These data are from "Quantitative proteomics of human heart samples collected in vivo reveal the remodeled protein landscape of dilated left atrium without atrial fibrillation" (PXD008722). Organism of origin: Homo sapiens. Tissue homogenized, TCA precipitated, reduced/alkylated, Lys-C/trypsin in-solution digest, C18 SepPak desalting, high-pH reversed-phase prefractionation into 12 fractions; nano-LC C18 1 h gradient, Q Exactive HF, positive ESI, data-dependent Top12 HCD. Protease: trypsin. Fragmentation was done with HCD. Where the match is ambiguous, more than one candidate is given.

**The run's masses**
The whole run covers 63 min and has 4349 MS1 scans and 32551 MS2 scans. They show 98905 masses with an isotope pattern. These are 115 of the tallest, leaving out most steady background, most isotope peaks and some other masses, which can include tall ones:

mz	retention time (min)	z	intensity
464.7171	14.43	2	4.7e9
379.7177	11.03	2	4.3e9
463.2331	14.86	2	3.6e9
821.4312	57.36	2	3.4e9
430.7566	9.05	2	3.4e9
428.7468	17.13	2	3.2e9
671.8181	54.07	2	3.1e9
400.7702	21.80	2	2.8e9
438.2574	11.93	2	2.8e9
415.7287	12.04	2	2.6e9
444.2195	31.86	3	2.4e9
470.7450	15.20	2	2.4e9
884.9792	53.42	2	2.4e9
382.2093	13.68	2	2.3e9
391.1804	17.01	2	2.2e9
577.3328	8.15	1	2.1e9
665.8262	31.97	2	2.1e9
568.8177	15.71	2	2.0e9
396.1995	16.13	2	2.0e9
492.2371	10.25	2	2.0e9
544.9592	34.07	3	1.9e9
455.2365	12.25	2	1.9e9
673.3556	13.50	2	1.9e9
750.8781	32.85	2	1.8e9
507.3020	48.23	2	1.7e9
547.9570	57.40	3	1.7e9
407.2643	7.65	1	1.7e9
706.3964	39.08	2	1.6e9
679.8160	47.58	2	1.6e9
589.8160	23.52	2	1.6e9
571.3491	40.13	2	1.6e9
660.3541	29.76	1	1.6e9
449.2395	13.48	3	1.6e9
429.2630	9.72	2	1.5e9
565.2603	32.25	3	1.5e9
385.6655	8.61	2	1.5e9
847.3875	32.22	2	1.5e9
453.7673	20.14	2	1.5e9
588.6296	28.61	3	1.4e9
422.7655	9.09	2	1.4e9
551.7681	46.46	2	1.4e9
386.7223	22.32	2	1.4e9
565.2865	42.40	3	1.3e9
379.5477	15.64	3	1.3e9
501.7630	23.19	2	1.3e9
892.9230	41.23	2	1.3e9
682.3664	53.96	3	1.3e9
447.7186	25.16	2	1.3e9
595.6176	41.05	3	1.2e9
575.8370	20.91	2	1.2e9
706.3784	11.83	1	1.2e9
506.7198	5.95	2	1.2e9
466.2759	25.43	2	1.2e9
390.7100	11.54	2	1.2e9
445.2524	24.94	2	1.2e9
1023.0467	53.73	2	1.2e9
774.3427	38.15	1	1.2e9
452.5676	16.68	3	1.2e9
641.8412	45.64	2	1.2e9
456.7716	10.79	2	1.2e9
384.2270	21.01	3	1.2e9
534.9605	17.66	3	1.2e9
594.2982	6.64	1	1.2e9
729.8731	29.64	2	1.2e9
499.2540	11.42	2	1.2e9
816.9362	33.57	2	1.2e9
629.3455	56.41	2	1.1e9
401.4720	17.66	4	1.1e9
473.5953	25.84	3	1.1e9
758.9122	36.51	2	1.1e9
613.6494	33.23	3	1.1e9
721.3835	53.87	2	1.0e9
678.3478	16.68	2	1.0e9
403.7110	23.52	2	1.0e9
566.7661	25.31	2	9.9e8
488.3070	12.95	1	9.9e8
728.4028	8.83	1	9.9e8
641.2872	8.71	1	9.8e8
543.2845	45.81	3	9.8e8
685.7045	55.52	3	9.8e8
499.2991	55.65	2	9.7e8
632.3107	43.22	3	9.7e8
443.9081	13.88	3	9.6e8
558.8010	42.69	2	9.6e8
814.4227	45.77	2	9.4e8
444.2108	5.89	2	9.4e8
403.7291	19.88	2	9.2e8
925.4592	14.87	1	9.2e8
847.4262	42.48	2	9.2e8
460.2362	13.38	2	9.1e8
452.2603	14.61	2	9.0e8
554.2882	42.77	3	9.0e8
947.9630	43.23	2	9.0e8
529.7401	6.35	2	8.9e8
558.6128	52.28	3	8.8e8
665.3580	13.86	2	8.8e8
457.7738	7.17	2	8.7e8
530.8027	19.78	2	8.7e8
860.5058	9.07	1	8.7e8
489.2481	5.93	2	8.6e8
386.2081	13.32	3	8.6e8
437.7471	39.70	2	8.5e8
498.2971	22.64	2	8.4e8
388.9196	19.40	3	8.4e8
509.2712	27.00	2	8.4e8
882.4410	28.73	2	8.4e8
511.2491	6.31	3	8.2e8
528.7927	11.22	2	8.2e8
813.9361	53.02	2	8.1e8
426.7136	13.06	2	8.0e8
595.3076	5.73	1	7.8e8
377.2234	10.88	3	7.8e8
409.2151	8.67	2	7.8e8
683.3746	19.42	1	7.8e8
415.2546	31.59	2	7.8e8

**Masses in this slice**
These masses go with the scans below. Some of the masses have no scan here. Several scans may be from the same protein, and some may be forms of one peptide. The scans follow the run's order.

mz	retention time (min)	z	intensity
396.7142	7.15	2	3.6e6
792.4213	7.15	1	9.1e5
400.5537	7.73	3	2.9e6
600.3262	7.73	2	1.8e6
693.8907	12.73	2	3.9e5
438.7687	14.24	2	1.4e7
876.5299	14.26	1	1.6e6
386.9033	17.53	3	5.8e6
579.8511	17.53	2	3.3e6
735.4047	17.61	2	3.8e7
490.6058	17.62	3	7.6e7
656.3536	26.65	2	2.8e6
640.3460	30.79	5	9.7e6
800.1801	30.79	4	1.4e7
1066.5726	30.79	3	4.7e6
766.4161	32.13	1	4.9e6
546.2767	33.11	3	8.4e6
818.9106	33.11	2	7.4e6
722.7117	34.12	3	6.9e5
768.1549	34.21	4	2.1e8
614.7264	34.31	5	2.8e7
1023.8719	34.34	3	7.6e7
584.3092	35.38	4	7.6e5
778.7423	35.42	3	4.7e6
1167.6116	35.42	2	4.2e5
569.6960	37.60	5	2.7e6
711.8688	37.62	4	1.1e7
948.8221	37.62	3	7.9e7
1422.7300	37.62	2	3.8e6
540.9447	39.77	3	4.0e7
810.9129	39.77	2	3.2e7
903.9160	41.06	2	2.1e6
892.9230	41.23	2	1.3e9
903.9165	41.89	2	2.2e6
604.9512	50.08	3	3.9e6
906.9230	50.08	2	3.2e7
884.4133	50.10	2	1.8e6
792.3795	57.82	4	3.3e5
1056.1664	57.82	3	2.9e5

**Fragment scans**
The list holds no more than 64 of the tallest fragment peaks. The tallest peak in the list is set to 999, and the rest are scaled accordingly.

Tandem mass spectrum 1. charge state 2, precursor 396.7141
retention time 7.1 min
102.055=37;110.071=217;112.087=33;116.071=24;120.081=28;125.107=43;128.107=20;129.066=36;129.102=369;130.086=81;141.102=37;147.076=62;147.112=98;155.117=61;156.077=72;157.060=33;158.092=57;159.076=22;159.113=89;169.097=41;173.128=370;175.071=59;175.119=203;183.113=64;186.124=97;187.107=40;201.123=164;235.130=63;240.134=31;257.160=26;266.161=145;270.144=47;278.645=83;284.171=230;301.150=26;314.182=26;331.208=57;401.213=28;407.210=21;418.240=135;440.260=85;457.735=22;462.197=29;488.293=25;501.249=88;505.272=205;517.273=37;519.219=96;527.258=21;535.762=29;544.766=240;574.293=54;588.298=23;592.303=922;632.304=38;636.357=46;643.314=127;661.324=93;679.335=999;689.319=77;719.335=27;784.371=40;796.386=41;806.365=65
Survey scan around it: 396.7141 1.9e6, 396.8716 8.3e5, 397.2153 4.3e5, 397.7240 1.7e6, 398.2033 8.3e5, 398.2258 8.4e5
Peptide: LSSSSGVR (confidence 0.99)
From: Phosphoglucomutase-like protein 5 (PGM5, Q15124)
Fragment ions: 112.087 -> R-NH3 immonium; 147.076 -> int(SS-CO); 157.060 -> int(SS-H2O); 158.092 -> y1-NH3; 173.128 -> a2; 175.071 -> int(SS); 175.119 -> y1; 183.113 -> b2-H2O; 201.123 -> b2; 257.160 -> y2-NH3; 270.144 -> b3-H2O; 314.182 -> y3-NH3; 331.208 -> y3; 401.213 -> y4-NH3; 418.240 -> y4; 505.272 -> y5; 574.293 -> y6-H2O; 592.303 -> y6; 661.324 -> y7-H2O; 679.335 -> y7

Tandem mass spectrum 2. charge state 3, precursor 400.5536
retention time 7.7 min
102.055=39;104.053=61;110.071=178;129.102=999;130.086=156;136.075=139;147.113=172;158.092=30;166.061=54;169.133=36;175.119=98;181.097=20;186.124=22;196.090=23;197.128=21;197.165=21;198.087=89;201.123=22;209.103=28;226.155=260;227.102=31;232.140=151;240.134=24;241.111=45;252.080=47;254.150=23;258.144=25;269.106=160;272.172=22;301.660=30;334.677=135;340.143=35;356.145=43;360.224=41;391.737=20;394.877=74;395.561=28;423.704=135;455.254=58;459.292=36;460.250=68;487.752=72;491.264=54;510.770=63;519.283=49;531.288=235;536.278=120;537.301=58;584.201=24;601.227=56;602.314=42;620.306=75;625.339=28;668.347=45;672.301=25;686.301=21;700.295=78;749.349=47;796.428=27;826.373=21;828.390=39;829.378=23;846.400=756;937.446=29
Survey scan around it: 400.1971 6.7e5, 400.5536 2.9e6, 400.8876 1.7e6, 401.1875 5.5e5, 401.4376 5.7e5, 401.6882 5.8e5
Peptide: KPKPEEMNVK (confidence 0.99)
From: Myosin light chain 4 (MYL4, P12829)
Fragment ions: 102.055 -> E immonium; 104.053 -> M immonium; 129.102 -> y1-H2O; 130.086 -> y1-NH3; 147.113 -> y1; 226.155 -> b2; 356.145 -> int(PEE); 360.224 -> y3; 394.877 -> precursor-NH3+++; 423.704 -> y7++; 487.752 -> y8++; 491.264 -> y4; 536.278 -> y9++; 601.227 -> int(PEEMN); 620.306 -> y5; 700.295 -> int(PEEMNV); 749.349 -> y6; 828.390 -> y7-H2O; 829.378 -> y7-NH3; 846.400 -> y7; 937.446 -> b8-NH3

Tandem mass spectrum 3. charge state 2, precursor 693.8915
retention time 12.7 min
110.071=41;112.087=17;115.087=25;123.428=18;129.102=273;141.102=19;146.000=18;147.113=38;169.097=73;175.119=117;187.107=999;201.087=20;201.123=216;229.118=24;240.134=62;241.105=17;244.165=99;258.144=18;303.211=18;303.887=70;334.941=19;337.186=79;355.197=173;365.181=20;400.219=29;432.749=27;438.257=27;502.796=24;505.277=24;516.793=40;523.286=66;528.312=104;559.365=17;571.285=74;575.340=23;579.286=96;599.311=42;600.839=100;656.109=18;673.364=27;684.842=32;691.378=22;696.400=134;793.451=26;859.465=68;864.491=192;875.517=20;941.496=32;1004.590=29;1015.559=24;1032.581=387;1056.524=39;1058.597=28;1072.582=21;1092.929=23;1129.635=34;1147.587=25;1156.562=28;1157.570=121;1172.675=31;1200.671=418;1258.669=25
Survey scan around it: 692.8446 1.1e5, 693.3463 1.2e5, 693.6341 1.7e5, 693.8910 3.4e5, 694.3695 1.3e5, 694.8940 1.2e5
Peptide: KEAAKPAPAPAPAPA (confidence 0.99)
From: Myosin light chain 4 (MYL4, P12829)
Fragment ions: 169.097 -> y2-H2O; 187.107 -> y2; 201.087 -> int(EA); 240.134 -> b2-H2O; 258.144 -> b2; 337.186 -> y4-H2O; 355.197 -> y4; 400.219 -> b4; 432.749 -> b9++; 505.277 -> int(PAPAPA); 516.793 -> b11++; 523.286 -> y6; 528.312 -> b5; 600.839 -> b13++; 691.378 -> y8; 696.400 -> b7; 793.451 -> b8; 859.465 -> y10; 864.491 -> b9; 1004.590 -> a11; 1015.559 -> b11-NH3; 1032.581 -> b11; 1058.597 -> y12; 1129.635 -> b12; 1172.675 -> a13; 1200.671 -> b13; 1258.669 -> y14

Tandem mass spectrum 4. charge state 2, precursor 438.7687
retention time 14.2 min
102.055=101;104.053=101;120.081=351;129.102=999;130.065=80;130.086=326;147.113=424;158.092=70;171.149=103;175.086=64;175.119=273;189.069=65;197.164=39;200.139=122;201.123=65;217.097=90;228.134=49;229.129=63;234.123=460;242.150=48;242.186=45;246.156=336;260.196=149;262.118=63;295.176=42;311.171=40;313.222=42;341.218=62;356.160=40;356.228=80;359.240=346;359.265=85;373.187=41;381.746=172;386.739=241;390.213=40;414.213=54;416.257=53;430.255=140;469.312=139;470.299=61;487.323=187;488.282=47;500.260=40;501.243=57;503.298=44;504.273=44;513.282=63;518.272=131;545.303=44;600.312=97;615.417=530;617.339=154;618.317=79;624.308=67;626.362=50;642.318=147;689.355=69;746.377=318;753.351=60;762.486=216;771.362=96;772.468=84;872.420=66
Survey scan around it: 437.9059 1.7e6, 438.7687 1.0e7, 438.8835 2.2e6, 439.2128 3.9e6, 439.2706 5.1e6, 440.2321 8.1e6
Peptide: NFKQVLK (confidence 0.99)
From: Calsequestrin-2 (CASQ2, O14958)
Fragment ions: 120.081 -> F immonium; 129.102 -> y1-H2O; 130.086 -> y1-NH3; 147.113 -> y1; 200.139 -> int(QV-CO); 228.134 -> int(QV); 234.123 -> a2; 242.186 -> y2-H2O; 260.196 -> y2; 262.118 -> b2; 341.218 -> int(QVL); 356.228 -> int(KQV); 359.265 -> y3; 373.187 -> b3-NH3; 381.746 -> y6++; 390.213 -> b3; 430.255 -> precursor-NH3++; 469.312 -> y4-H2O; 470.299 -> y4-NH3; 487.323 -> y4; 500.260 -> b4-H2O; 501.243 -> b4-NH3; 503.298 -> int(FKQV); 518.272 -> b4; 600.312 -> b5-NH3; 615.417 -> y5; 617.339 -> b5; 762.486 -> y6

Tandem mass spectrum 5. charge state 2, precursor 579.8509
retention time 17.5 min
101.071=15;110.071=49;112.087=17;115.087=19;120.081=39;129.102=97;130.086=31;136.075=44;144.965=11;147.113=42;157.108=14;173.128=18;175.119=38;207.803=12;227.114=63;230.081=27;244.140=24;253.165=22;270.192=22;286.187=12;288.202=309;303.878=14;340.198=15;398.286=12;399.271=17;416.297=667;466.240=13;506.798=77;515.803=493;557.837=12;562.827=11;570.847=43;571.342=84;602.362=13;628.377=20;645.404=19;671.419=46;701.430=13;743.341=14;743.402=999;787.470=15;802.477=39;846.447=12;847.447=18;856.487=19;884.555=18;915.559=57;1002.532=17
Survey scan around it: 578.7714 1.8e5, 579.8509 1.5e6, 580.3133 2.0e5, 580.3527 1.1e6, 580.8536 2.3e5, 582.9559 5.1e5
Peptide: SRLTVADIRK (confidence 0.99)
From: Glucose-6-phosphate 1-dehydrogenase (G6PD, P11413)
Fragment ions: 112.087 -> R-NH3 immonium; 129.102 -> y1-H2O; 130.086 -> y1-NH3; 147.113 -> y1; 227.114 -> b2-NH3; 244.140 -> b2; 270.192 -> int(RL); 286.187 -> y2-NH3; 340.198 -> b3-NH3; 398.286 -> y3-H2O; 399.271 -> y3-NH3; 416.297 -> y3; 506.798 -> b9++; 570.847 -> precursor-H2O++; 571.342 -> precursor-NH3++; 602.362 -> y5; 628.377 -> b6; 701.430 -> y6; 743.402 -> b7; 802.477 -> y7; 856.487 -> b8; 915.559 -> y8

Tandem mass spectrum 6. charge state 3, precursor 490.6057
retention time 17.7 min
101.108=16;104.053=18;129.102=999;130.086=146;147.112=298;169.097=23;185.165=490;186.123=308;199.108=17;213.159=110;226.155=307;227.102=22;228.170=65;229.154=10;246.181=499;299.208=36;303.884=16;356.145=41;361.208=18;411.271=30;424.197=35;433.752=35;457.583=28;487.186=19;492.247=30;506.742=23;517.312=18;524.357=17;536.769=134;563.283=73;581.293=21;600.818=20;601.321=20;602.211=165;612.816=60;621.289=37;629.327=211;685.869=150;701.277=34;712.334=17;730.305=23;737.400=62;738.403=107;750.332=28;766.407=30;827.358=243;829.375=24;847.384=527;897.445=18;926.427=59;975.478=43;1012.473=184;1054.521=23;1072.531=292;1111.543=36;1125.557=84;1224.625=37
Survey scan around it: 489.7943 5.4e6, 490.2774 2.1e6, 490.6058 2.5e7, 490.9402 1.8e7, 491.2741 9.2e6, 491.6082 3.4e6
Peptide: VLGKPKPEEMN[Deamidated]VK (confidence 0.99)
From: Myosin light chain 4 (MYL4, P12829)
Fragment ions: 101.108 -> K immonium; 104.053 -> M immonium; 129.102 -> y1-H2O; 130.086 -> y1-NH3; 147.112 -> y1; 185.165 -> a2; 186.123 -> int(GK); 199.108 -> int(PE-CO); 213.159 -> b2; 226.155 -> int(KP); 227.102 -> int(PE); 228.170 -> y2-H2O; 229.154 -> y2-NH3; 246.181 -> y2; 299.208 -> int(LGK); 356.145 -> int(PEE); 361.208 -> y3; 411.271 -> int(GKPK); 424.197 -> y7++; 457.583 -> y12+++; 487.186 -> int(PEEM); 492.247 -> y4; 536.769 -> y9++; 581.293 -> int(PKPEE); 600.818 -> y10++; 601.321 -> y10++ iso1; 602.211 -> int(PEEMN[Deamidated]); 612.816 -> b11++; 621.289 -> y5; 629.327 -> y11++; 685.869 -> y12++; 701.277 -> int(PEEMN[Deamidated]V); 712.334 -> int(PKPEEM); 750.332 -> y6; 829.375 -> y7-H2O; 847.384 -> y7; 975.478 -> y8; 1054.521 -> y9-H2O; 1072.531 -> y9; 1224.625 -> b11

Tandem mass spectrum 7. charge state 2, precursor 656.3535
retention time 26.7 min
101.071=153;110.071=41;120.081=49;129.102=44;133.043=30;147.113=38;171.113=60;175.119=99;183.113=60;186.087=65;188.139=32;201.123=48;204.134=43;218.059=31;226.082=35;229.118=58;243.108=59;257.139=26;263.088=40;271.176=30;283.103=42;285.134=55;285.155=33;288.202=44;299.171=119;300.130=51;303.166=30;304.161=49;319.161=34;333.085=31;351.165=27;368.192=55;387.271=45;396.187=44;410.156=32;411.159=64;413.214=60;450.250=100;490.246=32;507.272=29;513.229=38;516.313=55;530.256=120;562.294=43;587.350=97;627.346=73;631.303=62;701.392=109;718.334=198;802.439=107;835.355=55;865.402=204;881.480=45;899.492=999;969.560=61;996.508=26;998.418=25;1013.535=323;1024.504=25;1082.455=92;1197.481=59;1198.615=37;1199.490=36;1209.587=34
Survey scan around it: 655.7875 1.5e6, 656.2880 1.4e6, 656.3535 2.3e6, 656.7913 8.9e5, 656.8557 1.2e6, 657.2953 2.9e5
Peptide: LGQNPTNAEVLR (confidence 0.99)
From: Myosin light chain 4 (MYL4, P12829)
Fragment ions: 101.071 -> Q immonium; 171.113 -> b2; 175.119 -> y1; 186.087 -> int(GQ); 201.123 -> int(EV-CO); 229.118 -> int(EV); 243.108 -> int(QN); 271.176 -> a3; 288.202 -> y2; 299.171 -> b3; 300.130 -> int(GQN); 387.271 -> y3; 396.187 -> b4-NH3; 413.214 -> b4; 450.250 -> y8++; 507.272 -> y9++; 513.229 -> int(PTNAE); 516.313 -> y4; 562.294 -> y10-H2O++; 587.350 -> y5; 701.392 -> y6; 802.439 -> y7; 881.480 -> y8-H2O; 899.492 -> y8; 996.508 -> y9-NH3; 1013.535 -> y9; 1024.504 -> b10; 1198.615 -> y11

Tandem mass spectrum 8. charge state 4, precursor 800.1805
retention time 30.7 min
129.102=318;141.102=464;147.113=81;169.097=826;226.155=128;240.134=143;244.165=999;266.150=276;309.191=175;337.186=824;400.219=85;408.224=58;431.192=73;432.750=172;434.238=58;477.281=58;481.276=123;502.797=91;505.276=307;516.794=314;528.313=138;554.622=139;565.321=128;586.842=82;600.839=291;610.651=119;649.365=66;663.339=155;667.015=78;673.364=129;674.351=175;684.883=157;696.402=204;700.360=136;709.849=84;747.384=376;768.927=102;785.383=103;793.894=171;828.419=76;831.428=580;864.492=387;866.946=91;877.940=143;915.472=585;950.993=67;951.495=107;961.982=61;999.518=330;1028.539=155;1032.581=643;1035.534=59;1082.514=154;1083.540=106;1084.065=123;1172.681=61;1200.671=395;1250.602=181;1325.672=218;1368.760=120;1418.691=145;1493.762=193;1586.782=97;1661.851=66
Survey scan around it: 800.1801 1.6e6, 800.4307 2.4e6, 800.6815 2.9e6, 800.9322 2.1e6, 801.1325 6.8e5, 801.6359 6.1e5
Against scan 3, this peptide measures about 1810.92 Da heavier. Shared peaks include that scan's b5, b7, b9, b9++, b11, b11++, b13 and b13++.
Peptide: KEAAKPAPAPAPAPAPAPAPAPEAPKEPAFDPK (confidence 0.99)
From: Myosin light chain 4 (MYL4, P12829)
Fragment ions: 129.102 -> y1-H2O; 141.102 -> int(PA-CO); 147.113 -> y1; 169.097 -> int(PA); 226.155 -> y2-H2O; 240.134 -> b2-H2O; 244.165 -> y2; 266.150 -> int(PAP); 337.186 -> int(PAPA); 400.219 -> b4; 431.192 -> int(PAFD); 432.750 -> b9++; 434.238 -> int(PAPAP); 481.276 -> b10++; 505.276 -> int(PAPAPA); 516.794 -> b11++; 528.313 -> b5; 554.622 -> y16+++; 565.321 -> b12++; 600.839 -> b13++; 610.651 -> y18+++; 649.365 -> b14++; 663.339 -> y12++; 674.351 -> y6; 684.883 -> b15++; 696.402 -> b7; 747.384 -> y14++; 768.927 -> b17++; 785.383 -> y7-H2O; 831.428 -> y16++; 864.492 -> b9; 866.946 -> y17++; 915.472 -> y18++; 950.993 -> y19++; 951.495 -> y19++ iso1; 999.518 -> y20++; 1028.539 -> y9; 1032.581 -> b11; 1172.681 -> a13; 1200.671 -> b13; 1325.672 -> y12; 1368.760 -> b15; 1493.762 -> y14; 1661.851 -> y16

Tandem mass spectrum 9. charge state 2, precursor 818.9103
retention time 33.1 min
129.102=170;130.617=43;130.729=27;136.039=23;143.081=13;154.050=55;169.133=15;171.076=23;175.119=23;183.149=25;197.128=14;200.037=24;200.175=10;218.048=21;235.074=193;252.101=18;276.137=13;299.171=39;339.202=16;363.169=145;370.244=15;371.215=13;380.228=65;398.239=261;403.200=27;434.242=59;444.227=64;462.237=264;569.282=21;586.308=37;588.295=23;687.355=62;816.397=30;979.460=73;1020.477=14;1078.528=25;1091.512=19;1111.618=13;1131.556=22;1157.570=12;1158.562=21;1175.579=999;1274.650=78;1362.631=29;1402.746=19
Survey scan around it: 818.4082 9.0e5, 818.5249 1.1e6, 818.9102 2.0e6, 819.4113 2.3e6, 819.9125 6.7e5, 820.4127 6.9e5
Peptide: SM[Oxidation]KVPVYETPAGWR (confidence 0.99)
From: Phosphoglucomutase-like protein 5 (PGM5, Q15124)
Fragment ions: 169.133 -> int(VP-CO); 171.076 -> b2-CH4SO; 175.119 -> y1; 197.128 -> int(VP); 235.074 -> b2; 276.137 -> int(M[Oxidation]K); 299.171 -> b3-CH4SO; 363.169 -> b3; 398.239 -> b4-CH4SO; 434.242 -> a4; 444.227 -> b4-H2O; 462.237 -> b4; 569.282 -> y5-NH3; 586.308 -> y5; 588.295 -> y10++; 687.355 -> y6; 816.397 -> y7; 979.460 -> y8; 1078.528 -> y9; 1157.570 -> y10-H2O; 1158.562 -> y10-NH3; 1175.579 -> y10; 1274.650 -> y11; 1402.746 -> y12

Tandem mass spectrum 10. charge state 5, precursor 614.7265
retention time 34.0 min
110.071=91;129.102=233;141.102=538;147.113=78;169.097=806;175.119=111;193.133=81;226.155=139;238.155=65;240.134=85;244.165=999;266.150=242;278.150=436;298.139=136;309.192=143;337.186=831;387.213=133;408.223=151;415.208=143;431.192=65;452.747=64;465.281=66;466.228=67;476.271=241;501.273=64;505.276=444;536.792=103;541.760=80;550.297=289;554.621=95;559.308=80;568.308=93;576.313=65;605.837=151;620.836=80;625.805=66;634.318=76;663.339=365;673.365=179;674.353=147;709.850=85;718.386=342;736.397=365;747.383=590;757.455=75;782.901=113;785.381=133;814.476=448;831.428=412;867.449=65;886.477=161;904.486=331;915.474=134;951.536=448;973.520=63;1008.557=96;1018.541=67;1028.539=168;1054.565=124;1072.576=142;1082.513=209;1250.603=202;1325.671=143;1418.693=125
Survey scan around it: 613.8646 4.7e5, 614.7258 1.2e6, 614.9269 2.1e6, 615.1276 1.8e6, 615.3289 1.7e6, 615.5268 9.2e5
Relative to scan 8, the neutral mass is about 128.10 Da lighter. The peaks in common include scan 8's y6, y9, y12, y12++, y14++, y16++, y16+++ and y18++. Shifted by that mass, divided by the ion's charge: that scan's b7 to 568.308 (b6 here), b9 to 736.397 (b8 here), b11 to 904.486 (b10 here), b11++ to 452.747 (b10++ here), b12++ to 501.273 (b11++ here).
Peptide: EAAKPAPAPAPAPAPAPAPAPEAPKEPAFDPK (confidence 0.90)
From: Myosin light chain 4 (MYL4, P12829)
Fragment ions: 129.102 -> y1-H2O; 141.102 -> int(PA-CO); 147.113 -> y1; 169.097 -> int(PA); 226.155 -> y2-H2O; 240.134 -> b5-H2O++; 244.165 -> y2; 266.150 -> int(PAP); 298.139 -> int(APE); 337.186 -> int(PAPA); 408.223 -> b9-H2O++; 431.192 -> int(PAFD); 452.747 -> b10++; 466.228 -> int(PAPEA); 501.273 -> b11++; 505.276 -> int(PAPAPA); 536.792 -> b12++; 550.297 -> y10++; 554.621 -> y16+++; 568.308 -> b6; 576.313 -> b13-H2O++; 620.836 -> b14++; 663.339 -> y12++; 674.353 -> y6; 718.386 -> b8-H2O; 736.397 -> b8; 747.383 -> y14++; 782.901 -> y15++; 785.381 -> y7-H2O; 831.428 -> y16++; 886.477 -> b10-H2O; 904.486 -> b10; 915.474 -> y18++; 1028.539 -> y9; 1054.565 -> b12-H2O; 1072.576 -> b12; 1325.671 -> y12

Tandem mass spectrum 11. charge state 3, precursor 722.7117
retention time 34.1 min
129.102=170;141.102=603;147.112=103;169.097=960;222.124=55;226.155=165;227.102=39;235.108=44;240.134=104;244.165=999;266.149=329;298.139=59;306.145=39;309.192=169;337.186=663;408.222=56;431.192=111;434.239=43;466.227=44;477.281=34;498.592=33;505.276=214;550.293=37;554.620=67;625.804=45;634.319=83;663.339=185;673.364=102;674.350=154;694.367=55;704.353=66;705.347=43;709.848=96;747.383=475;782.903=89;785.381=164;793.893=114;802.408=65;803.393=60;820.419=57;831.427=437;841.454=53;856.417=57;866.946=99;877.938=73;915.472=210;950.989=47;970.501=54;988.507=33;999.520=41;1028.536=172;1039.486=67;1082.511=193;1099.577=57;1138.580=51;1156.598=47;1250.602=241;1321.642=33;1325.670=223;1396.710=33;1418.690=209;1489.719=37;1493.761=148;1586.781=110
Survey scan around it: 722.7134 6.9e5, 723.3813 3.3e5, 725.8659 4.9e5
Against scan 10, the neutral mass is about 903.48 Da lighter. Shared peaks include scan 10's y9, y10++, y12, y12++, y14++, y15++, y16++ and y18++. Moved by the same mass: that scan's b12 to 169.097 (b2 here).
Peptide: PAPAPAPAPAPEAPKEPAFDPK (confidence 0.99)
From: Myosin light chain 4 (MYL4, P12829)
Fragment ions: 129.102 -> y1-H2O; 141.102 -> a2; 147.112 -> y1; 169.097 -> b2; 226.155 -> y2-H2O; 227.102 -> int(PE); 240.134 -> int(APA); 244.165 -> y2; 266.149 -> b3; 298.139 -> int(APE); 309.192 -> a4; 337.186 -> b4; 431.192 -> int(PAFD); 434.239 -> b5; 466.227 -> int(PAPEA); 477.281 -> a6; 505.276 -> b6; 550.293 -> y10++; 663.339 -> y12++; 673.364 -> b8; 674.350 -> y6; 747.383 -> y14++; 782.903 -> y15++; 785.381 -> y7-H2O; 803.393 -> y7; 831.427 -> y16++; 841.454 -> b10; 866.946 -> y17++; 915.472 -> y18++; 950.989 -> y19++; 999.520 -> y20++; 1028.536 -> y9; 1099.577 -> y10; 1138.580 -> b13; 1325.670 -> y12; 1396.710 -> y13; 1493.761 -> y14

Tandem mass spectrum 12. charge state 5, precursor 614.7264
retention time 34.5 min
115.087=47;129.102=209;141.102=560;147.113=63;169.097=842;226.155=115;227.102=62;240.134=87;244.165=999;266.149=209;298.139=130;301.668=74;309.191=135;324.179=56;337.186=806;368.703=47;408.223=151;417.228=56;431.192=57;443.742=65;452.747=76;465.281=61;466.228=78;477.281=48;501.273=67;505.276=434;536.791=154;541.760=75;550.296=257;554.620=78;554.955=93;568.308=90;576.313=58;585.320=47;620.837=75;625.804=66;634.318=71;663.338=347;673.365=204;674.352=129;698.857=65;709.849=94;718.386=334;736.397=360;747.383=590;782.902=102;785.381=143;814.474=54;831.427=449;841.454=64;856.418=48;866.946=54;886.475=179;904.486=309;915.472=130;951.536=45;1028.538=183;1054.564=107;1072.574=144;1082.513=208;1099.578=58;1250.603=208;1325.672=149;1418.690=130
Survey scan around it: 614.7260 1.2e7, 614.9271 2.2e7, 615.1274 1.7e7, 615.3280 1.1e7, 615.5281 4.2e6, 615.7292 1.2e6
Same precursor as scan 10. Recurring here: scan 10's y10++, y12, y12++, y14++, y15++, y16++, y16+++ and y18++.
Peptide: EAAKPAPAPAPAPAPAPAPAPEAPKEPAFDPK (confidence 0.99)
From: Myosin light chain 4 (MYL4, P12829)
Fragment ions: 129.102 -> y1-H2O; 141.102 -> int(PA-CO); 147.113 -> y1; 169.097 -> int(PA); 226.155 -> y2-H2O; 227.102 -> int(PE); 240.134 -> b5-H2O++; 244.165 -> y2; 266.149 -> int(PAP); 298.139 -> int(APE); 324.179 -> b7-H2O++; 337.186 -> int(PAPA); 368.703 -> b8++; 408.223 -> b9-H2O++; 417.228 -> b9++; 431.192 -> int(PAFD); 443.742 -> b10-H2O++; 452.747 -> b10++; 466.228 -> int(PAPEA); 501.273 -> b11++; 505.276 -> int(PAPAPA); 536.791 -> b12++; 550.296 -> y10++; 554.620 -> y16+++; 554.955 -> y16+++ iso1; 568.308 -> b6; 576.313 -> b13-H2O++; 585.320 -> b13++; 620.837 -> b14++; 663.338 -> y12++; 674.352 -> y6; 698.857 -> y13++; 718.386 -> b8-H2O; 736.397 -> b8; 747.383 -> y14++; 782.902 -> y15++; 785.381 -> y7-H2O; 831.427 -> y16++; 866.946 -> y17++; 886.475 -> b10-H2O; 904.486 -> b10; 915.472 -> y18++; 1028.538 -> y9; 1054.564 -> b12-H2O; 1072.574 -> b12; 1099.578 -> y10; 1325.672 -> y12

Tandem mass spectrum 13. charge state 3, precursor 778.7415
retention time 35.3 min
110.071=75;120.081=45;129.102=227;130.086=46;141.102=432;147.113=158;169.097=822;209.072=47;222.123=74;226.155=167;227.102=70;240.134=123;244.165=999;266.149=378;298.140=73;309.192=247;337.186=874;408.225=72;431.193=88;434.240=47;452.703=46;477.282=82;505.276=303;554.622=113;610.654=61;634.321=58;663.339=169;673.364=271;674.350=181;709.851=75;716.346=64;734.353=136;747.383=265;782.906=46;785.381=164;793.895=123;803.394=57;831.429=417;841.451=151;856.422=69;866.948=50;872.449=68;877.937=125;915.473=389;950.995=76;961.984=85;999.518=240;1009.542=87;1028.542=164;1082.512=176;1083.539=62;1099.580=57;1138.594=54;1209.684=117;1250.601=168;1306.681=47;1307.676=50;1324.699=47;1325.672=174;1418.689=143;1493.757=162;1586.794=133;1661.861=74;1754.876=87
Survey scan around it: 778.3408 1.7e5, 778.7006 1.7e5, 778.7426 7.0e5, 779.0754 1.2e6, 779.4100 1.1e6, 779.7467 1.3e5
Compared with scan 11, this peptide measures about 168.09 Da heavier. Shared peaks include that scan's y14, y14++, y15++, y16++, y17++, y18++, y19++ and y20++. Moved by the same mass: that scan's b13 to 1306.681 (b15 here).
Peptide: PAPAPAPAPAPAPEAPKEPAFDPK (confidence 0.99)
From: Myosin light chain 4 (MYL4, P12829)
Fragment ions: 120.081 -> F immonium; 129.102 -> y1-H2O; 130.086 -> y1-NH3; 141.102 -> a2; 147.113 -> y1; 169.097 -> b2; 226.155 -> y2-H2O; 227.102 -> int(PE); 240.134 -> int(APA); 244.165 -> y2; 266.149 -> b3; 298.140 -> int(APE); 309.192 -> a4; 337.186 -> b4; 431.193 -> int(PAFD); 434.240 -> b5; 477.282 -> a6; 505.276 -> b6; 663.339 -> y12++; 673.364 -> b8; 674.350 -> y6; 747.383 -> y14++; 782.906 -> y15++; 785.381 -> y7-H2O; 803.394 -> y7; 831.429 -> y16++; 841.451 -> b10; 866.948 -> y17++; 915.473 -> y18++; 950.995 -> y19++; 999.518 -> y20++; 1009.542 -> b12; 1028.542 -> y9; 1099.580 -> y10; 1306.681 -> b15; 1307.676 -> b15 iso1; 1325.672 -> y12; 1493.757 -> y14; 1661.861 -> y16

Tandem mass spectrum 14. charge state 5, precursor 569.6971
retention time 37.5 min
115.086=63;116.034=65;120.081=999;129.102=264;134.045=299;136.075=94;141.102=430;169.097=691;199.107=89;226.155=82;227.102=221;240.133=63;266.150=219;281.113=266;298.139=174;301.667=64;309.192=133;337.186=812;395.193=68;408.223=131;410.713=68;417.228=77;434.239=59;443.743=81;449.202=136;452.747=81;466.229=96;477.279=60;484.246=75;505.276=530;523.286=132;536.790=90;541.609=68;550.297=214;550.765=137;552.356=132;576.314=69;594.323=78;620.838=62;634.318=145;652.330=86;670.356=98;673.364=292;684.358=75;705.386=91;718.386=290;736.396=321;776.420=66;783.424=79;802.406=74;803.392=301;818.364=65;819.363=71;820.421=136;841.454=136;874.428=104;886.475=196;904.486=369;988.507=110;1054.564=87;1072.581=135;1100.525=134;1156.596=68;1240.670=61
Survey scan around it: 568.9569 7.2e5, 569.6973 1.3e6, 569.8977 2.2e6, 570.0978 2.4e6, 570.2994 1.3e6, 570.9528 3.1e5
Against scan 12, the neutral mass is about 225.15 Da lighter. The peaks in common include that scan's b8, b9++, b10, b10++, b12, b12++ and b14++. Moved by the same mass, divided by the ion's charge: scan 12's y6 to 449.202 (y4 here), y9 to 803.392 (y7 here), y10 to 874.428 (y8 here), y12 to 1100.525 (y10 here), y12++ to 550.765 (y10++ here).
Peptide: EAAKPAPAPAPAPAPAPAPAPEAPKEPAFD (confidence 0.90)
From: Myosin light chain 4 (MYL4, P12829)
Fragment ions: 116.034 -> y1-H2O; 120.081 -> F immonium; 134.045 -> y1; 141.102 -> int(PA-CO); 169.097 -> int(PA); 199.107 -> int(PE-CO); 226.155 -> int(KP); 227.102 -> int(PE); 240.133 -> b5-H2O++; 266.150 -> int(PAP); 281.113 -> y2; 298.139 -> int(APE); 337.186 -> int(PAPA); 395.193 -> int(PAPE); 408.223 -> b9-H2O++; 417.228 -> b9++; 434.239 -> int(PAPAP); 443.743 -> b10-H2O++; 449.202 -> y4; 452.747 -> b10++; 466.229 -> int(PAPEA); 505.276 -> int(PAPAPA); 523.286 -> int(PEAPK); 536.790 -> b12++; 550.297 -> b6-H2O; 550.765 -> y10++; 576.314 -> b13-H2O++; 620.838 -> b14++; 652.330 -> int(PEAPKE); 670.356 -> int(PKEPAF); 718.386 -> b8-H2O; 736.396 -> b8; 803.392 -> y7; 874.428 -> y8; 886.475 -> b10-H2O; 904.486 -> b10; 1054.564 -> b12-H2O; 1072.581 -> b12; 1100.525 -> y10; 1240.670 -> b14

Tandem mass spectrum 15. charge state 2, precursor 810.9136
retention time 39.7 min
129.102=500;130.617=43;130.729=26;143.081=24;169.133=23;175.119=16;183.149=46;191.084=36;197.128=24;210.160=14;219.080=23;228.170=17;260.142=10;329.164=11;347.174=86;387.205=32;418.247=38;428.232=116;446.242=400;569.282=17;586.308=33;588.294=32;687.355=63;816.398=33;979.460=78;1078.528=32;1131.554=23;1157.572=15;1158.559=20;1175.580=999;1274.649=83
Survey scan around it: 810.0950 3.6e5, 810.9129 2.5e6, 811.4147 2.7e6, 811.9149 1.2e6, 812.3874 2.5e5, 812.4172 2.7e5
Compared with scan 9, the neutral mass is about 15.99 Da lighter. Recurring here: that scan's y5, y6, y7, y8, y9, y10, y10++ and y11. Shifted by that mass: scan 9's b2 to 219.080, b3 to 347.174, b4 to 446.242.
Peptide: SMKVPVYETPAGWR (confidence 0.99)
From: Phosphoglucomutase-like protein 5 (PGM5, Q15124)
Fragment ions: 169.133 -> int(VP-CO); 175.119 -> y1; 191.084 -> a2; 197.128 -> int(VP); 219.080 -> b2; 228.170 -> int(KV); 260.142 -> int(MK); 329.164 -> b3-H2O; 347.174 -> b3; 418.247 -> a4; 428.232 -> b4-H2O; 446.242 -> b4; 569.282 -> y5-NH3; 586.308 -> y5; 588.294 -> y10++; 687.355 -> y6; 816.398 -> y7; 979.460 -> y8; 1078.528 -> y9; 1157.572 -> y10-H2O; 1158.559 -> y10-NH3; 1175.580 -> y10; 1274.649 -> y11

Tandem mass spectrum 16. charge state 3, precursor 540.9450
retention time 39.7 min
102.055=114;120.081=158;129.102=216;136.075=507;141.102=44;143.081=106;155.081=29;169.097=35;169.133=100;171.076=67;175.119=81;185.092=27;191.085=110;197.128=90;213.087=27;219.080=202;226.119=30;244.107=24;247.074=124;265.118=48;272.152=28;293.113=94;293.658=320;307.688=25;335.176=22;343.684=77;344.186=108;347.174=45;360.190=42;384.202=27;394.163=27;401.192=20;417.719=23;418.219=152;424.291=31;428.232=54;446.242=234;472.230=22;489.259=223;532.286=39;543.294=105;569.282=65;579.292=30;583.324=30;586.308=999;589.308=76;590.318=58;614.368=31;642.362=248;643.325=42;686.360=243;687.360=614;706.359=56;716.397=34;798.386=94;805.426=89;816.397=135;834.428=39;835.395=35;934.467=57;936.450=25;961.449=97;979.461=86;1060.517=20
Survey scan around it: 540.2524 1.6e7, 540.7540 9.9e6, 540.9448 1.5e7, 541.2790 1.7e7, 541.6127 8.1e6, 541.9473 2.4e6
Same neutral mass as scan 15, at another charge and at about the same time. Recurring here: that scan's b2, b3, b4, y1, y5, y6, y7 and y8.
Peptide: SMKVPVYETPAGWR (confidence 0.99)
From: Phosphoglucomutase-like protein 5 (PGM5, Q15124)
Fragment ions: 102.055 -> E immonium; 136.075 -> Y immonium; 141.102 -> int(PA-CO); 169.097 -> int(PA); 169.133 -> int(VP-CO); 175.119 -> y1; 191.085 -> a2; 197.128 -> int(VP); 219.080 -> b2; 226.119 -> int(PAG); 244.107 -> int(GW); 265.118 -> int(YE-CO); 272.152 -> b5++; 293.113 -> int(YE); 293.658 -> y5++; 335.176 -> y6-H2O++; 347.174 -> b3; 360.190 -> int(PVY); 394.163 -> int(YET); 401.192 -> y3-NH3; 418.219 -> y3; 424.291 -> int(KVPV); 428.232 -> b4-H2O; 446.242 -> b4; 472.230 -> y4-NH3; 489.259 -> y4; 543.294 -> b5; 569.282 -> y5-NH3; 579.292 -> y10-H2O++; 586.308 -> y5; 614.368 -> a6; 642.362 -> b6; 687.360 -> y6; 798.386 -> y7-H2O; 805.426 -> b7; 816.397 -> y7; 934.467 -> b8; 961.449 -> y8-H2O; 979.461 -> y8; 1060.517 -> y9-H2O

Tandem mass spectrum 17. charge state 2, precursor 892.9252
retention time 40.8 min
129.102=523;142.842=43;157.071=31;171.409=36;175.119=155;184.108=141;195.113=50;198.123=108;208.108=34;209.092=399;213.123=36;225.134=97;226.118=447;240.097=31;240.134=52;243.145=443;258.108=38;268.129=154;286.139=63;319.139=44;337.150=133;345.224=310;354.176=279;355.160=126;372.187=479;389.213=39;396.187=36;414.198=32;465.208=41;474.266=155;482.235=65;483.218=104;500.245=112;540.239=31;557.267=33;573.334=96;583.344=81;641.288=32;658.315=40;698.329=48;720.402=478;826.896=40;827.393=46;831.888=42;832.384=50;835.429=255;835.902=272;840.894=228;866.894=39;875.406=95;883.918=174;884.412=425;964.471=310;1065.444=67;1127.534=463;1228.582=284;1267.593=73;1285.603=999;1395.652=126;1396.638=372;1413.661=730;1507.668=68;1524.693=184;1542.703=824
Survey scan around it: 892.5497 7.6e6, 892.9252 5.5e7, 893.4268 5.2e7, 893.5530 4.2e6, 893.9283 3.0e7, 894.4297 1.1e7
Peptide: NKEQGTYEDFVEGLR (confidence 0.99)
From: Myosin light chain 4 (MYL4, P12829)
Fragment ions: 175.119 -> y1; 225.134 -> b2-H2O; 226.118 -> b2-NH3; 240.097 -> int(EQ-H2O); 243.145 -> b2; 258.108 -> int(EQ); 268.129 -> int(VEG-H2O); 286.139 -> int(VEG); 345.224 -> y3; 354.176 -> b3-H2O; 355.160 -> b3-NH3; 372.187 -> b3; 474.266 -> y4; 482.235 -> b4-H2O; 483.218 -> b4-NH3; 500.245 -> b4; 540.239 -> b5-NH3; 557.267 -> b5; 573.334 -> y5; 641.288 -> b6-NH3; 658.315 -> b6; 698.329 -> y12-H2O++; 720.402 -> y6; 826.896 -> y14-H2O++; 827.393 -> y14-NH3++; 835.429 -> y7; 835.902 -> y14++; 883.918 -> precursor-H2O++; 884.412 -> precursor-NH3++; 964.471 -> y8; 1065.444 -> b9; 1127.534 -> y9; 1228.582 -> y10; 1267.593 -> y11-H2O; 1285.603 -> y11; 1395.652 -> y12-H2O; 1396.638 -> y12-NH3; 1413.661 -> y12; 1524.693 -> y13-H2O; 1542.703 -> y13

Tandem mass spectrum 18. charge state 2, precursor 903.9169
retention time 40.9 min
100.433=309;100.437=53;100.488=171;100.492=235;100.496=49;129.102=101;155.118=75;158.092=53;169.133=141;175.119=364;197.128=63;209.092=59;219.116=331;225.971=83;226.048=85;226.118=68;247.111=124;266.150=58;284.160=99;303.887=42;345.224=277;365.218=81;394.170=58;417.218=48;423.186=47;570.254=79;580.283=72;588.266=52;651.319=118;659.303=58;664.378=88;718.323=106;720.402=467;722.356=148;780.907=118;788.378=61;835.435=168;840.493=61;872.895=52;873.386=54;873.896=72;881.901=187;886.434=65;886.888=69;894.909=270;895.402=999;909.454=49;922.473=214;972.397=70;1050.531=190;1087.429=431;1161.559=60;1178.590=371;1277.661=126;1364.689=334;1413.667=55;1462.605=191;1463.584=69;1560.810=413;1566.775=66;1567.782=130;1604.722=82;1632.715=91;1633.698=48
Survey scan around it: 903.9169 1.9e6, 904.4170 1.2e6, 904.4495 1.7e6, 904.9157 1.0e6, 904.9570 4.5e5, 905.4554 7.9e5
Peptide: NKEQGTYEDFVEGLR with a sodium ion in place of a proton (+21.982 Da) (unlocalised) (confidence 0.35)
From: Myosin light chain 4 (MYL4, P12829), if the peptide is right
Fragment ions: 158.092 -> y1-NH3; 175.119 -> y1; 226.118 -> b2-NH3; 345.224 -> y3; 394.170 -> b3; 720.402 -> y6; 835.435 -> y7; 894.909 -> precursor-H2O++; 895.402 -> precursor-NH3++; 972.397 -> b8; 1087.429 -> b9; 1413.667 -> y12; 1462.605 -> b12; 1604.722 -> a14; 1632.715 -> b14

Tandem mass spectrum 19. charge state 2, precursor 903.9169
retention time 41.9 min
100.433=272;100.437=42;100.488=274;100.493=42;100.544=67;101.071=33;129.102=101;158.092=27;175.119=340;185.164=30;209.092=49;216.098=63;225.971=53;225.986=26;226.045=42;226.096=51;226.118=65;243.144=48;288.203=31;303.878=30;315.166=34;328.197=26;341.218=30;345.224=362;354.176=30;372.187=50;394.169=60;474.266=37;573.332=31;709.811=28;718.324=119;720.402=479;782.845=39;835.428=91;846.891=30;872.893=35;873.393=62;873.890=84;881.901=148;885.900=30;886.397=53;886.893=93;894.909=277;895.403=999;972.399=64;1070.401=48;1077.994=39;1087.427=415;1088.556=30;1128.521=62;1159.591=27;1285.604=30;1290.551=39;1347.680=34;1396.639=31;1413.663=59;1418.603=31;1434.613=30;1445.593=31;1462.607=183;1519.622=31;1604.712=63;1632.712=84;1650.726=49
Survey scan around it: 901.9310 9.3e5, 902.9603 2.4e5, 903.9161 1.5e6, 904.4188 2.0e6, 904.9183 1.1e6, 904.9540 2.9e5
Compared with scan 17, the neutral mass is about 21.98 Da heavier. The peaks in common include scan 17's y1, y3, y4, y5, y6, y7, y11 and y12. Moved by the same mass, divided by the ion's charge: scan 17's b3 to 394.169, b9 to 1087.427, y14++ to 846.891.
Peptide: NKEQGTYEDFVEGLR, carrying a sodium ion in place of a proton (+21.982 Da) at an undetermined site (confidence 0.90)
From: Myosin light chain 4 (MYL4, P12829)
Fragment ions: 101.071 -> Q immonium; 158.092 -> y1-NH3; 175.119 -> y1; 226.118 -> b2-NH3; 243.144 -> b2; 288.203 -> y2; 328.197 -> y3-NH3; 345.224 -> y3; 394.169 -> b3; 474.266 -> y4; 573.332 -> y5; 720.402 -> y6; 782.845 -> y13++; 835.428 -> y7; 846.891 -> y14++; 894.909 -> precursor-H2O++; 895.403 -> precursor-NH3++; 972.399 -> b8; 1070.401 -> b9-NH3; 1087.427 -> b9; 1285.604 -> y11; 1396.639 -> y12-NH3; 1413.663 -> y12; 1434.613 -> a12; 1462.607 -> b12; 1519.622 -> b13; 1604.712 -> a14; 1632.712 -> b14

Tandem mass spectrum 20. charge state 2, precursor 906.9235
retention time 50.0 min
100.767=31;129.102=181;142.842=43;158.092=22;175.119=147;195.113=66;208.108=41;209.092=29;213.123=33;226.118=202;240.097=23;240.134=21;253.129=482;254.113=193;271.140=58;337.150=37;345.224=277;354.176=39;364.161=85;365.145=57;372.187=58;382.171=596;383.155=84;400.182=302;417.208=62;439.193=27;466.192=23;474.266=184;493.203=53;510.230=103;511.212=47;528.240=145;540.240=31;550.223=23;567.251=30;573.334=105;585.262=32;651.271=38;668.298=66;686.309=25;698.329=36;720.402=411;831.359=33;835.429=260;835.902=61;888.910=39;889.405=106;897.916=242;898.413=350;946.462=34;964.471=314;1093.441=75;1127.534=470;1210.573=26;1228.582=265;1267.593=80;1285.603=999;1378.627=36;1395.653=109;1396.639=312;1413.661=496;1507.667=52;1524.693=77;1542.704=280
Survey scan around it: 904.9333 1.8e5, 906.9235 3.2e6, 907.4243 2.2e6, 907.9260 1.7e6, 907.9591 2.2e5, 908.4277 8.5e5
Against scan 17, this peptide measures about 28.00 Da heavier. Recurring here: scan 17's y7, y8, y9, y10, y11, y12, y13 and y14++. Shifted by that mass: that scan's b2 to 271.140, b3 to 400.182, b4 to 528.240, b5 to 585.262, b6 to 686.309.
Peptide: [Formyl]-NKEQGTYEDFVEGLR (confidence 0.90)
From: Myosin light chain 4 (MYL4, P12829)
Fragment ions: 158.092 -> y1-NH3; 175.119 -> y1; 253.129 -> b2-H2O; 254.113 -> b2-NH3; 271.140 -> b2; 345.224 -> y3; 372.187 -> a3; 382.171 -> b3-H2O; 383.155 -> b3-NH3; 400.182 -> b3; 474.266 -> y4; 510.230 -> b4-H2O; 511.212 -> b4-NH3; 528.240 -> b4; 567.251 -> b5-H2O; 573.334 -> y5; 585.262 -> b5; 668.298 -> b6-H2O; 686.309 -> b6; 698.329 -> y12-H2O++; 720.402 -> y6; 831.359 -> b7-H2O; 835.429 -> y7; 835.902 -> y14++; 897.916 -> precursor-H2O++; 898.413 -> precursor-NH3++; 946.462 -> y8-H2O; 964.471 -> y8; 1093.441 -> b9; 1127.534 -> y9; 1210.573 -> y10-H2O; 1228.582 -> y10; 1267.593 -> y11-H2O; 1285.603 -> y11; 1395.653 -> y12-H2O; 1396.639 -> y12-NH3; 1413.661 -> y12; 1524.693 -> y13-H2O; 1542.704 -> y13

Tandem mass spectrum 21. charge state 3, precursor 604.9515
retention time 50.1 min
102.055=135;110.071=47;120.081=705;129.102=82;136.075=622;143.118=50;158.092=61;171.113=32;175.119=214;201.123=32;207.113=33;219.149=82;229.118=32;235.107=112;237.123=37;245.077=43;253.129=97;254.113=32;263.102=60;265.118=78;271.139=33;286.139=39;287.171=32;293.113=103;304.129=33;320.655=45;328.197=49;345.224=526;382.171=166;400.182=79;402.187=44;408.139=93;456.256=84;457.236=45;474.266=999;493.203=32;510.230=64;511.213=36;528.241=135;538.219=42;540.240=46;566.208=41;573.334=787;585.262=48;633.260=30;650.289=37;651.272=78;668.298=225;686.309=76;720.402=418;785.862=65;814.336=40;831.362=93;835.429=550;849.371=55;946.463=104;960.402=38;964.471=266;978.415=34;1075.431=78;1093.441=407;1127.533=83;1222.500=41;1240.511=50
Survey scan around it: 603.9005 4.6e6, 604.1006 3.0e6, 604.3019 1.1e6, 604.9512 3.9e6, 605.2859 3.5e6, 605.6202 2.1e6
The same neutral mass as scan 20, in a different charge state and at about the same time. Recurring here: scan 20's y1, y3, y4, y5, y6, y7, y8 and y9.
Peptide: [Formyl]-NKEQGTYEDFVEGLR (confidence 0.90)
From: Myosin light chain 4 (MYL4, P12829)
Fragment ions: 102.055 -> E immonium; 120.081 -> F immonium; 136.075 -> b2++; 143.118 -> int(GL-CO); 158.092 -> y1-NH3; 171.113 -> int(GL); 175.119 -> y1; 201.123 -> int(VE-CO); 229.118 -> int(VE); 235.107 -> int(DF-CO); 237.123 -> int(TY-CO); 245.077 -> int(ED); 253.129 -> b2-H2O; 254.113 -> b2-NH3; 263.102 -> int(DF); 265.118 -> int(TY); 271.139 -> b2; 286.139 -> int(VEG); 287.171 -> y5++; 293.113 -> int(YE); 328.197 -> y3-NH3; 345.224 -> y3; 382.171 -> b3-H2O; 400.182 -> b3; 408.139 -> int(YED); 456.256 -> y4-H2O; 457.236 -> y4-NH3; 474.266 -> y4; 510.230 -> b4-H2O; 511.213 -> b4-NH3; 528.241 -> b4; 538.219 -> b9-H2O++; 573.334 -> y5; 585.262 -> b5; 668.298 -> b6-H2O; 686.309 -> b6; 720.402 -> y6; 831.362 -> b7-H2O; 835.429 -> y7; 849.371 -> b7; 946.463 -> y8-H2O; 960.402 -> b8-H2O; 964.471 -> y8; 978.415 -> b8; 1075.431 -> b9-H2O; 1093.441 -> b9; 1127.533 -> y9; 1222.500 -> b10-H2O; 1240.511 -> b10

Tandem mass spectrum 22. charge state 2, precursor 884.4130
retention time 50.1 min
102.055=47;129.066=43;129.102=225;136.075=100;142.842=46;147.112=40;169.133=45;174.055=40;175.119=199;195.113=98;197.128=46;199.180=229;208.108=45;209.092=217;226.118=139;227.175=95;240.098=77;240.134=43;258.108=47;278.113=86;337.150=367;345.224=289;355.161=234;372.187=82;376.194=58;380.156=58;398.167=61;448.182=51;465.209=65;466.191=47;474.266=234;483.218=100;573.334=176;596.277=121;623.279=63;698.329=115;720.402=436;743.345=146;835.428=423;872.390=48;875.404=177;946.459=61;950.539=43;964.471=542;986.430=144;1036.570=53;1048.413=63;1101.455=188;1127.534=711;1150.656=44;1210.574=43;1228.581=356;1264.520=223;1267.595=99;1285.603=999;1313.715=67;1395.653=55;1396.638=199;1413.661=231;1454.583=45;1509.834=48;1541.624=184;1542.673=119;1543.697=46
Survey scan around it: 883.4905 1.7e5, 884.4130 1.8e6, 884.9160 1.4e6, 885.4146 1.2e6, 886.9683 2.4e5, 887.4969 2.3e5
Peptide: N[Ammonia-loss]KEQGTYEDFVEGLR (confidence 0.35)
From: Myosin light chain 4 (MYL4, P12829), if the peptide is right
Fragment ions: 102.055 -> E immonium; 136.075 -> Y immonium; 175.119 -> y1; 208.108 -> b2-H2O; 209.092 -> b2-NH3; 226.118 -> b2; 240.098 -> int(EQ-H2O); 258.108 -> int(EQ); 337.150 -> b3-H2O; 345.224 -> y3; 355.161 -> b3; 465.209 -> b4-H2O; 466.191 -> b4-NH3; 474.266 -> y4; 483.218 -> b4; 573.334 -> y5; 623.279 -> b6-H2O; 698.329 -> y12-H2O++; 720.402 -> y6; 835.428 -> y7; 875.404 -> precursor-H2O++; 946.459 -> y8-H2O; 964.471 -> y8; 1048.413 -> b9; 1127.534 -> y9; 1210.574 -> y10-H2O; 1228.581 -> y10; 1267.595 -> y11-H2O; 1285.603 -> y11; 1395.653 -> y12-H2O; 1396.638 -> y12-NH3; 1413.661 -> y12

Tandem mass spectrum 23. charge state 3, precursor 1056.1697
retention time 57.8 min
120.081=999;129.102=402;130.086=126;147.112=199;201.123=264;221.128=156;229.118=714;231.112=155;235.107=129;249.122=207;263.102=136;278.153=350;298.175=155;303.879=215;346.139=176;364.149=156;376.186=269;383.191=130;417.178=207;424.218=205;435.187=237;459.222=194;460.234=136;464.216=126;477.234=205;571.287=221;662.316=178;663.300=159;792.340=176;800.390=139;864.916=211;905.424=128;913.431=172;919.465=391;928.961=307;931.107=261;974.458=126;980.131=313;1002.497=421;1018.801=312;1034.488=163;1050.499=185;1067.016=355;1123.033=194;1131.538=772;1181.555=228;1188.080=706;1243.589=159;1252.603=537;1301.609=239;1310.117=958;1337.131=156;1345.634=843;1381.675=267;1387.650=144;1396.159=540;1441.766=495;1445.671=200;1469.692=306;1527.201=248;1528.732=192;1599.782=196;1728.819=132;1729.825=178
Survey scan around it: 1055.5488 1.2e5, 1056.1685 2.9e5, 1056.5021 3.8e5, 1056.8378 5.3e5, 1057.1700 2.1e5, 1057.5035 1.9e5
Peptide: IDFTADQ[Deamidated]IEEFKEAFSLFDRTPTGEMK (confidence 0.99)
From: Myosin light chain 4 (MYL4, P12829)
Fragment ions: 120.081 -> F immonium; 129.102 -> y1-H2O; 130.086 -> y1-NH3; 147.112 -> y1; 201.123 -> a2; 221.128 -> int(FT-CO); 229.118 -> b2; 231.112 -> int(FT-H2O); 235.107 -> int(FS); 249.122 -> int(FT); 263.102 -> int(DF); 278.153 -> y2; 346.139 -> int(DFT-H2O); 364.149 -> int(DFT); 376.186 -> b3; 435.187 -> int(DFTA); 459.222 -> b4-H2O; 460.234 -> y8++; 464.216 -> y4; 477.234 -> b4; 662.316 -> y6; 663.300 -> b6; 792.340 -> b7; 800.390 -> y14++; 864.916 -> y15++; 905.424 -> b8; 919.465 -> y8; 928.961 -> y16++; 931.107 -> y24+++; 980.131 -> y25+++; 1002.497 -> y17++; 1050.499 -> precursor-NH3+++; 1123.033 -> y19-NH3++; 1131.538 -> y19++; 1181.555 -> y10; 1188.080 -> y20++; 1243.589 -> y21-H2O++; 1252.603 -> y21++; 1301.609 -> b22++; 1310.117 -> y22++; 1337.131 -> y23-NH3++; 1345.634 -> y23++; 1381.675 -> y12; 1387.650 -> y24-NH3++; 1396.159 -> y24++; 1469.692 -> y25++; 1527.201 -> y26++; 1528.732 -> y13; 1599.782 -> y14; 1728.819 -> y15; 1729.825 -> y15 iso1

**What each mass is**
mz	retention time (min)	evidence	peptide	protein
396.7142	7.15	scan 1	LSSSSGVR	PGM5
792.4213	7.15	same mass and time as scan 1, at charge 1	LSSSSGVR	PGM5
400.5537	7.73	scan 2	KPKPEEMNVK	MYL4
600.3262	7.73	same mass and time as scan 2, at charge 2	KPKPEEMNVK	MYL4
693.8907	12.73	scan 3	KEAAKPAPAPAPAPA	MYL4
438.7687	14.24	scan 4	NFKQVLK	CASQ2
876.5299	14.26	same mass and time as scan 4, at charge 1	NFKQVLK	CASQ2
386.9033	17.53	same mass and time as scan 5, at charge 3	SRLTVADIRK	G6PD
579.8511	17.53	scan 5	SRLTVADIRK	G6PD
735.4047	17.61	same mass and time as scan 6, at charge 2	VLGKPKPEEMN[Deamidated]VK	MYL4
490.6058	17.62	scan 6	VLGKPKPEEMN[Deamidated]VK	MYL4
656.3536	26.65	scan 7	LGQNPTNAEVLR	MYL4
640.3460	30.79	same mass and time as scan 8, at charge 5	KEAAKPAPAPAPAPAPAPAPAPEAPKEPAFDPK	MYL4
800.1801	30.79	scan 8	KEAAKPAPAPAPAPAPAPAPAPEAPKEPAFDPK	MYL4
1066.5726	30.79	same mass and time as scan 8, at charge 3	KEAAKPAPAPAPAPAPAPAPAPEAPKEPAFDPK	MYL4
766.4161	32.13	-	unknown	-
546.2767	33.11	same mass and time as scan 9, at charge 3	SM[Oxidation]KVPVYETPAGWR	PGM5
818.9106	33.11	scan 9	SM[Oxidation]KVPVYETPAGWR	PGM5
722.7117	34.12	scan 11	PAPAPAPAPAPEAPKEPAFDPK	MYL4
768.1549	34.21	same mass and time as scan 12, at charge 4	EAAKPAPAPAPAPAPAPAPAPEAPKEPAFDPK	MYL4
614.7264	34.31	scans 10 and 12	EAAKPAPAPAPAPAPAPAPAPEAPKEPAFDPK	MYL4
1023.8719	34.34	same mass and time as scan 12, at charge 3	EAAKPAPAPAPAPAPAPAPAPEAPKEPAFDPK	MYL4
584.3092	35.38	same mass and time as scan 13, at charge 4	PAPAPAPAPAPAPEAPKEPAFDPK	MYL4
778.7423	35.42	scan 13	PAPAPAPAPAPAPEAPKEPAFDPK	MYL4
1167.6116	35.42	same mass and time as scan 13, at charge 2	PAPAPAPAPAPAPEAPKEPAFDPK	MYL4
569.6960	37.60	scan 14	EAAKPAPAPAPAPAPAPAPAPEAPKEPAFD	MYL4
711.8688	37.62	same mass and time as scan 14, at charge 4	EAAKPAPAPAPAPAPAPAPAPEAPKEPAFD	MYL4
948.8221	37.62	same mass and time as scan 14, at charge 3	EAAKPAPAPAPAPAPAPAPAPEAPKEPAFD	MYL4
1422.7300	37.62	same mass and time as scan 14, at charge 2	EAAKPAPAPAPAPAPAPAPAPEAPKEPAFD	MYL4
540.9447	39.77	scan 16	SMKVPVYETPAGWR	PGM5
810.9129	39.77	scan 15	SMKVPVYETPAGWR	PGM5
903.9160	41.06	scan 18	NKEQGTYEDFVEGLR with a sodium ion in place of a proton (+21.982 Da) (unlocalised) (only a guess)	MYL4, if the peptide is right
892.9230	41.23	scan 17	NKEQGTYEDFVEGLR	MYL4
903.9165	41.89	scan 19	NKEQGTYEDFVEGLR and a sodium ion in place of a proton (+21.982 Da), position not fixed by the fragments	MYL4
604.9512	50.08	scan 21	[Formyl]-NKEQGTYEDFVEGLR	MYL4
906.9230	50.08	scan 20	[Formyl]-NKEQGTYEDFVEGLR	MYL4
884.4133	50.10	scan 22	N[Ammonia-loss]KEQGTYEDFVEGLR (only a guess)	MYL4, if the peptide is right
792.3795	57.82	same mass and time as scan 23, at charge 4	IDFTADQ[Deamidated]IEEFKEAFSLFDRTPTGEMK	MYL4
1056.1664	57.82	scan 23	IDFTADQ[Deamidated]IEEFKEAFSLFDRTPTGEMK	MYL4

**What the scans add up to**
- Scans 1, 9, 15 and 16: 2 peptides of Phosphoglucomutase-like protein 5 (PGM5, Q15124). These scans cover residues 352-365 and 509-516 of its 567 residues.
- Scans 2, 3, 6, 7, 8, 10, 11, 12, 13, 14, 17, 19, 20, 21 and 23: 11 peptides of Myosin light chain 4 (MYL4, P12829). These scans cover residues 10-42, 46-72, 85-109 and 126-140 of its 197 residues. Scans 18 and 22 may belong here too.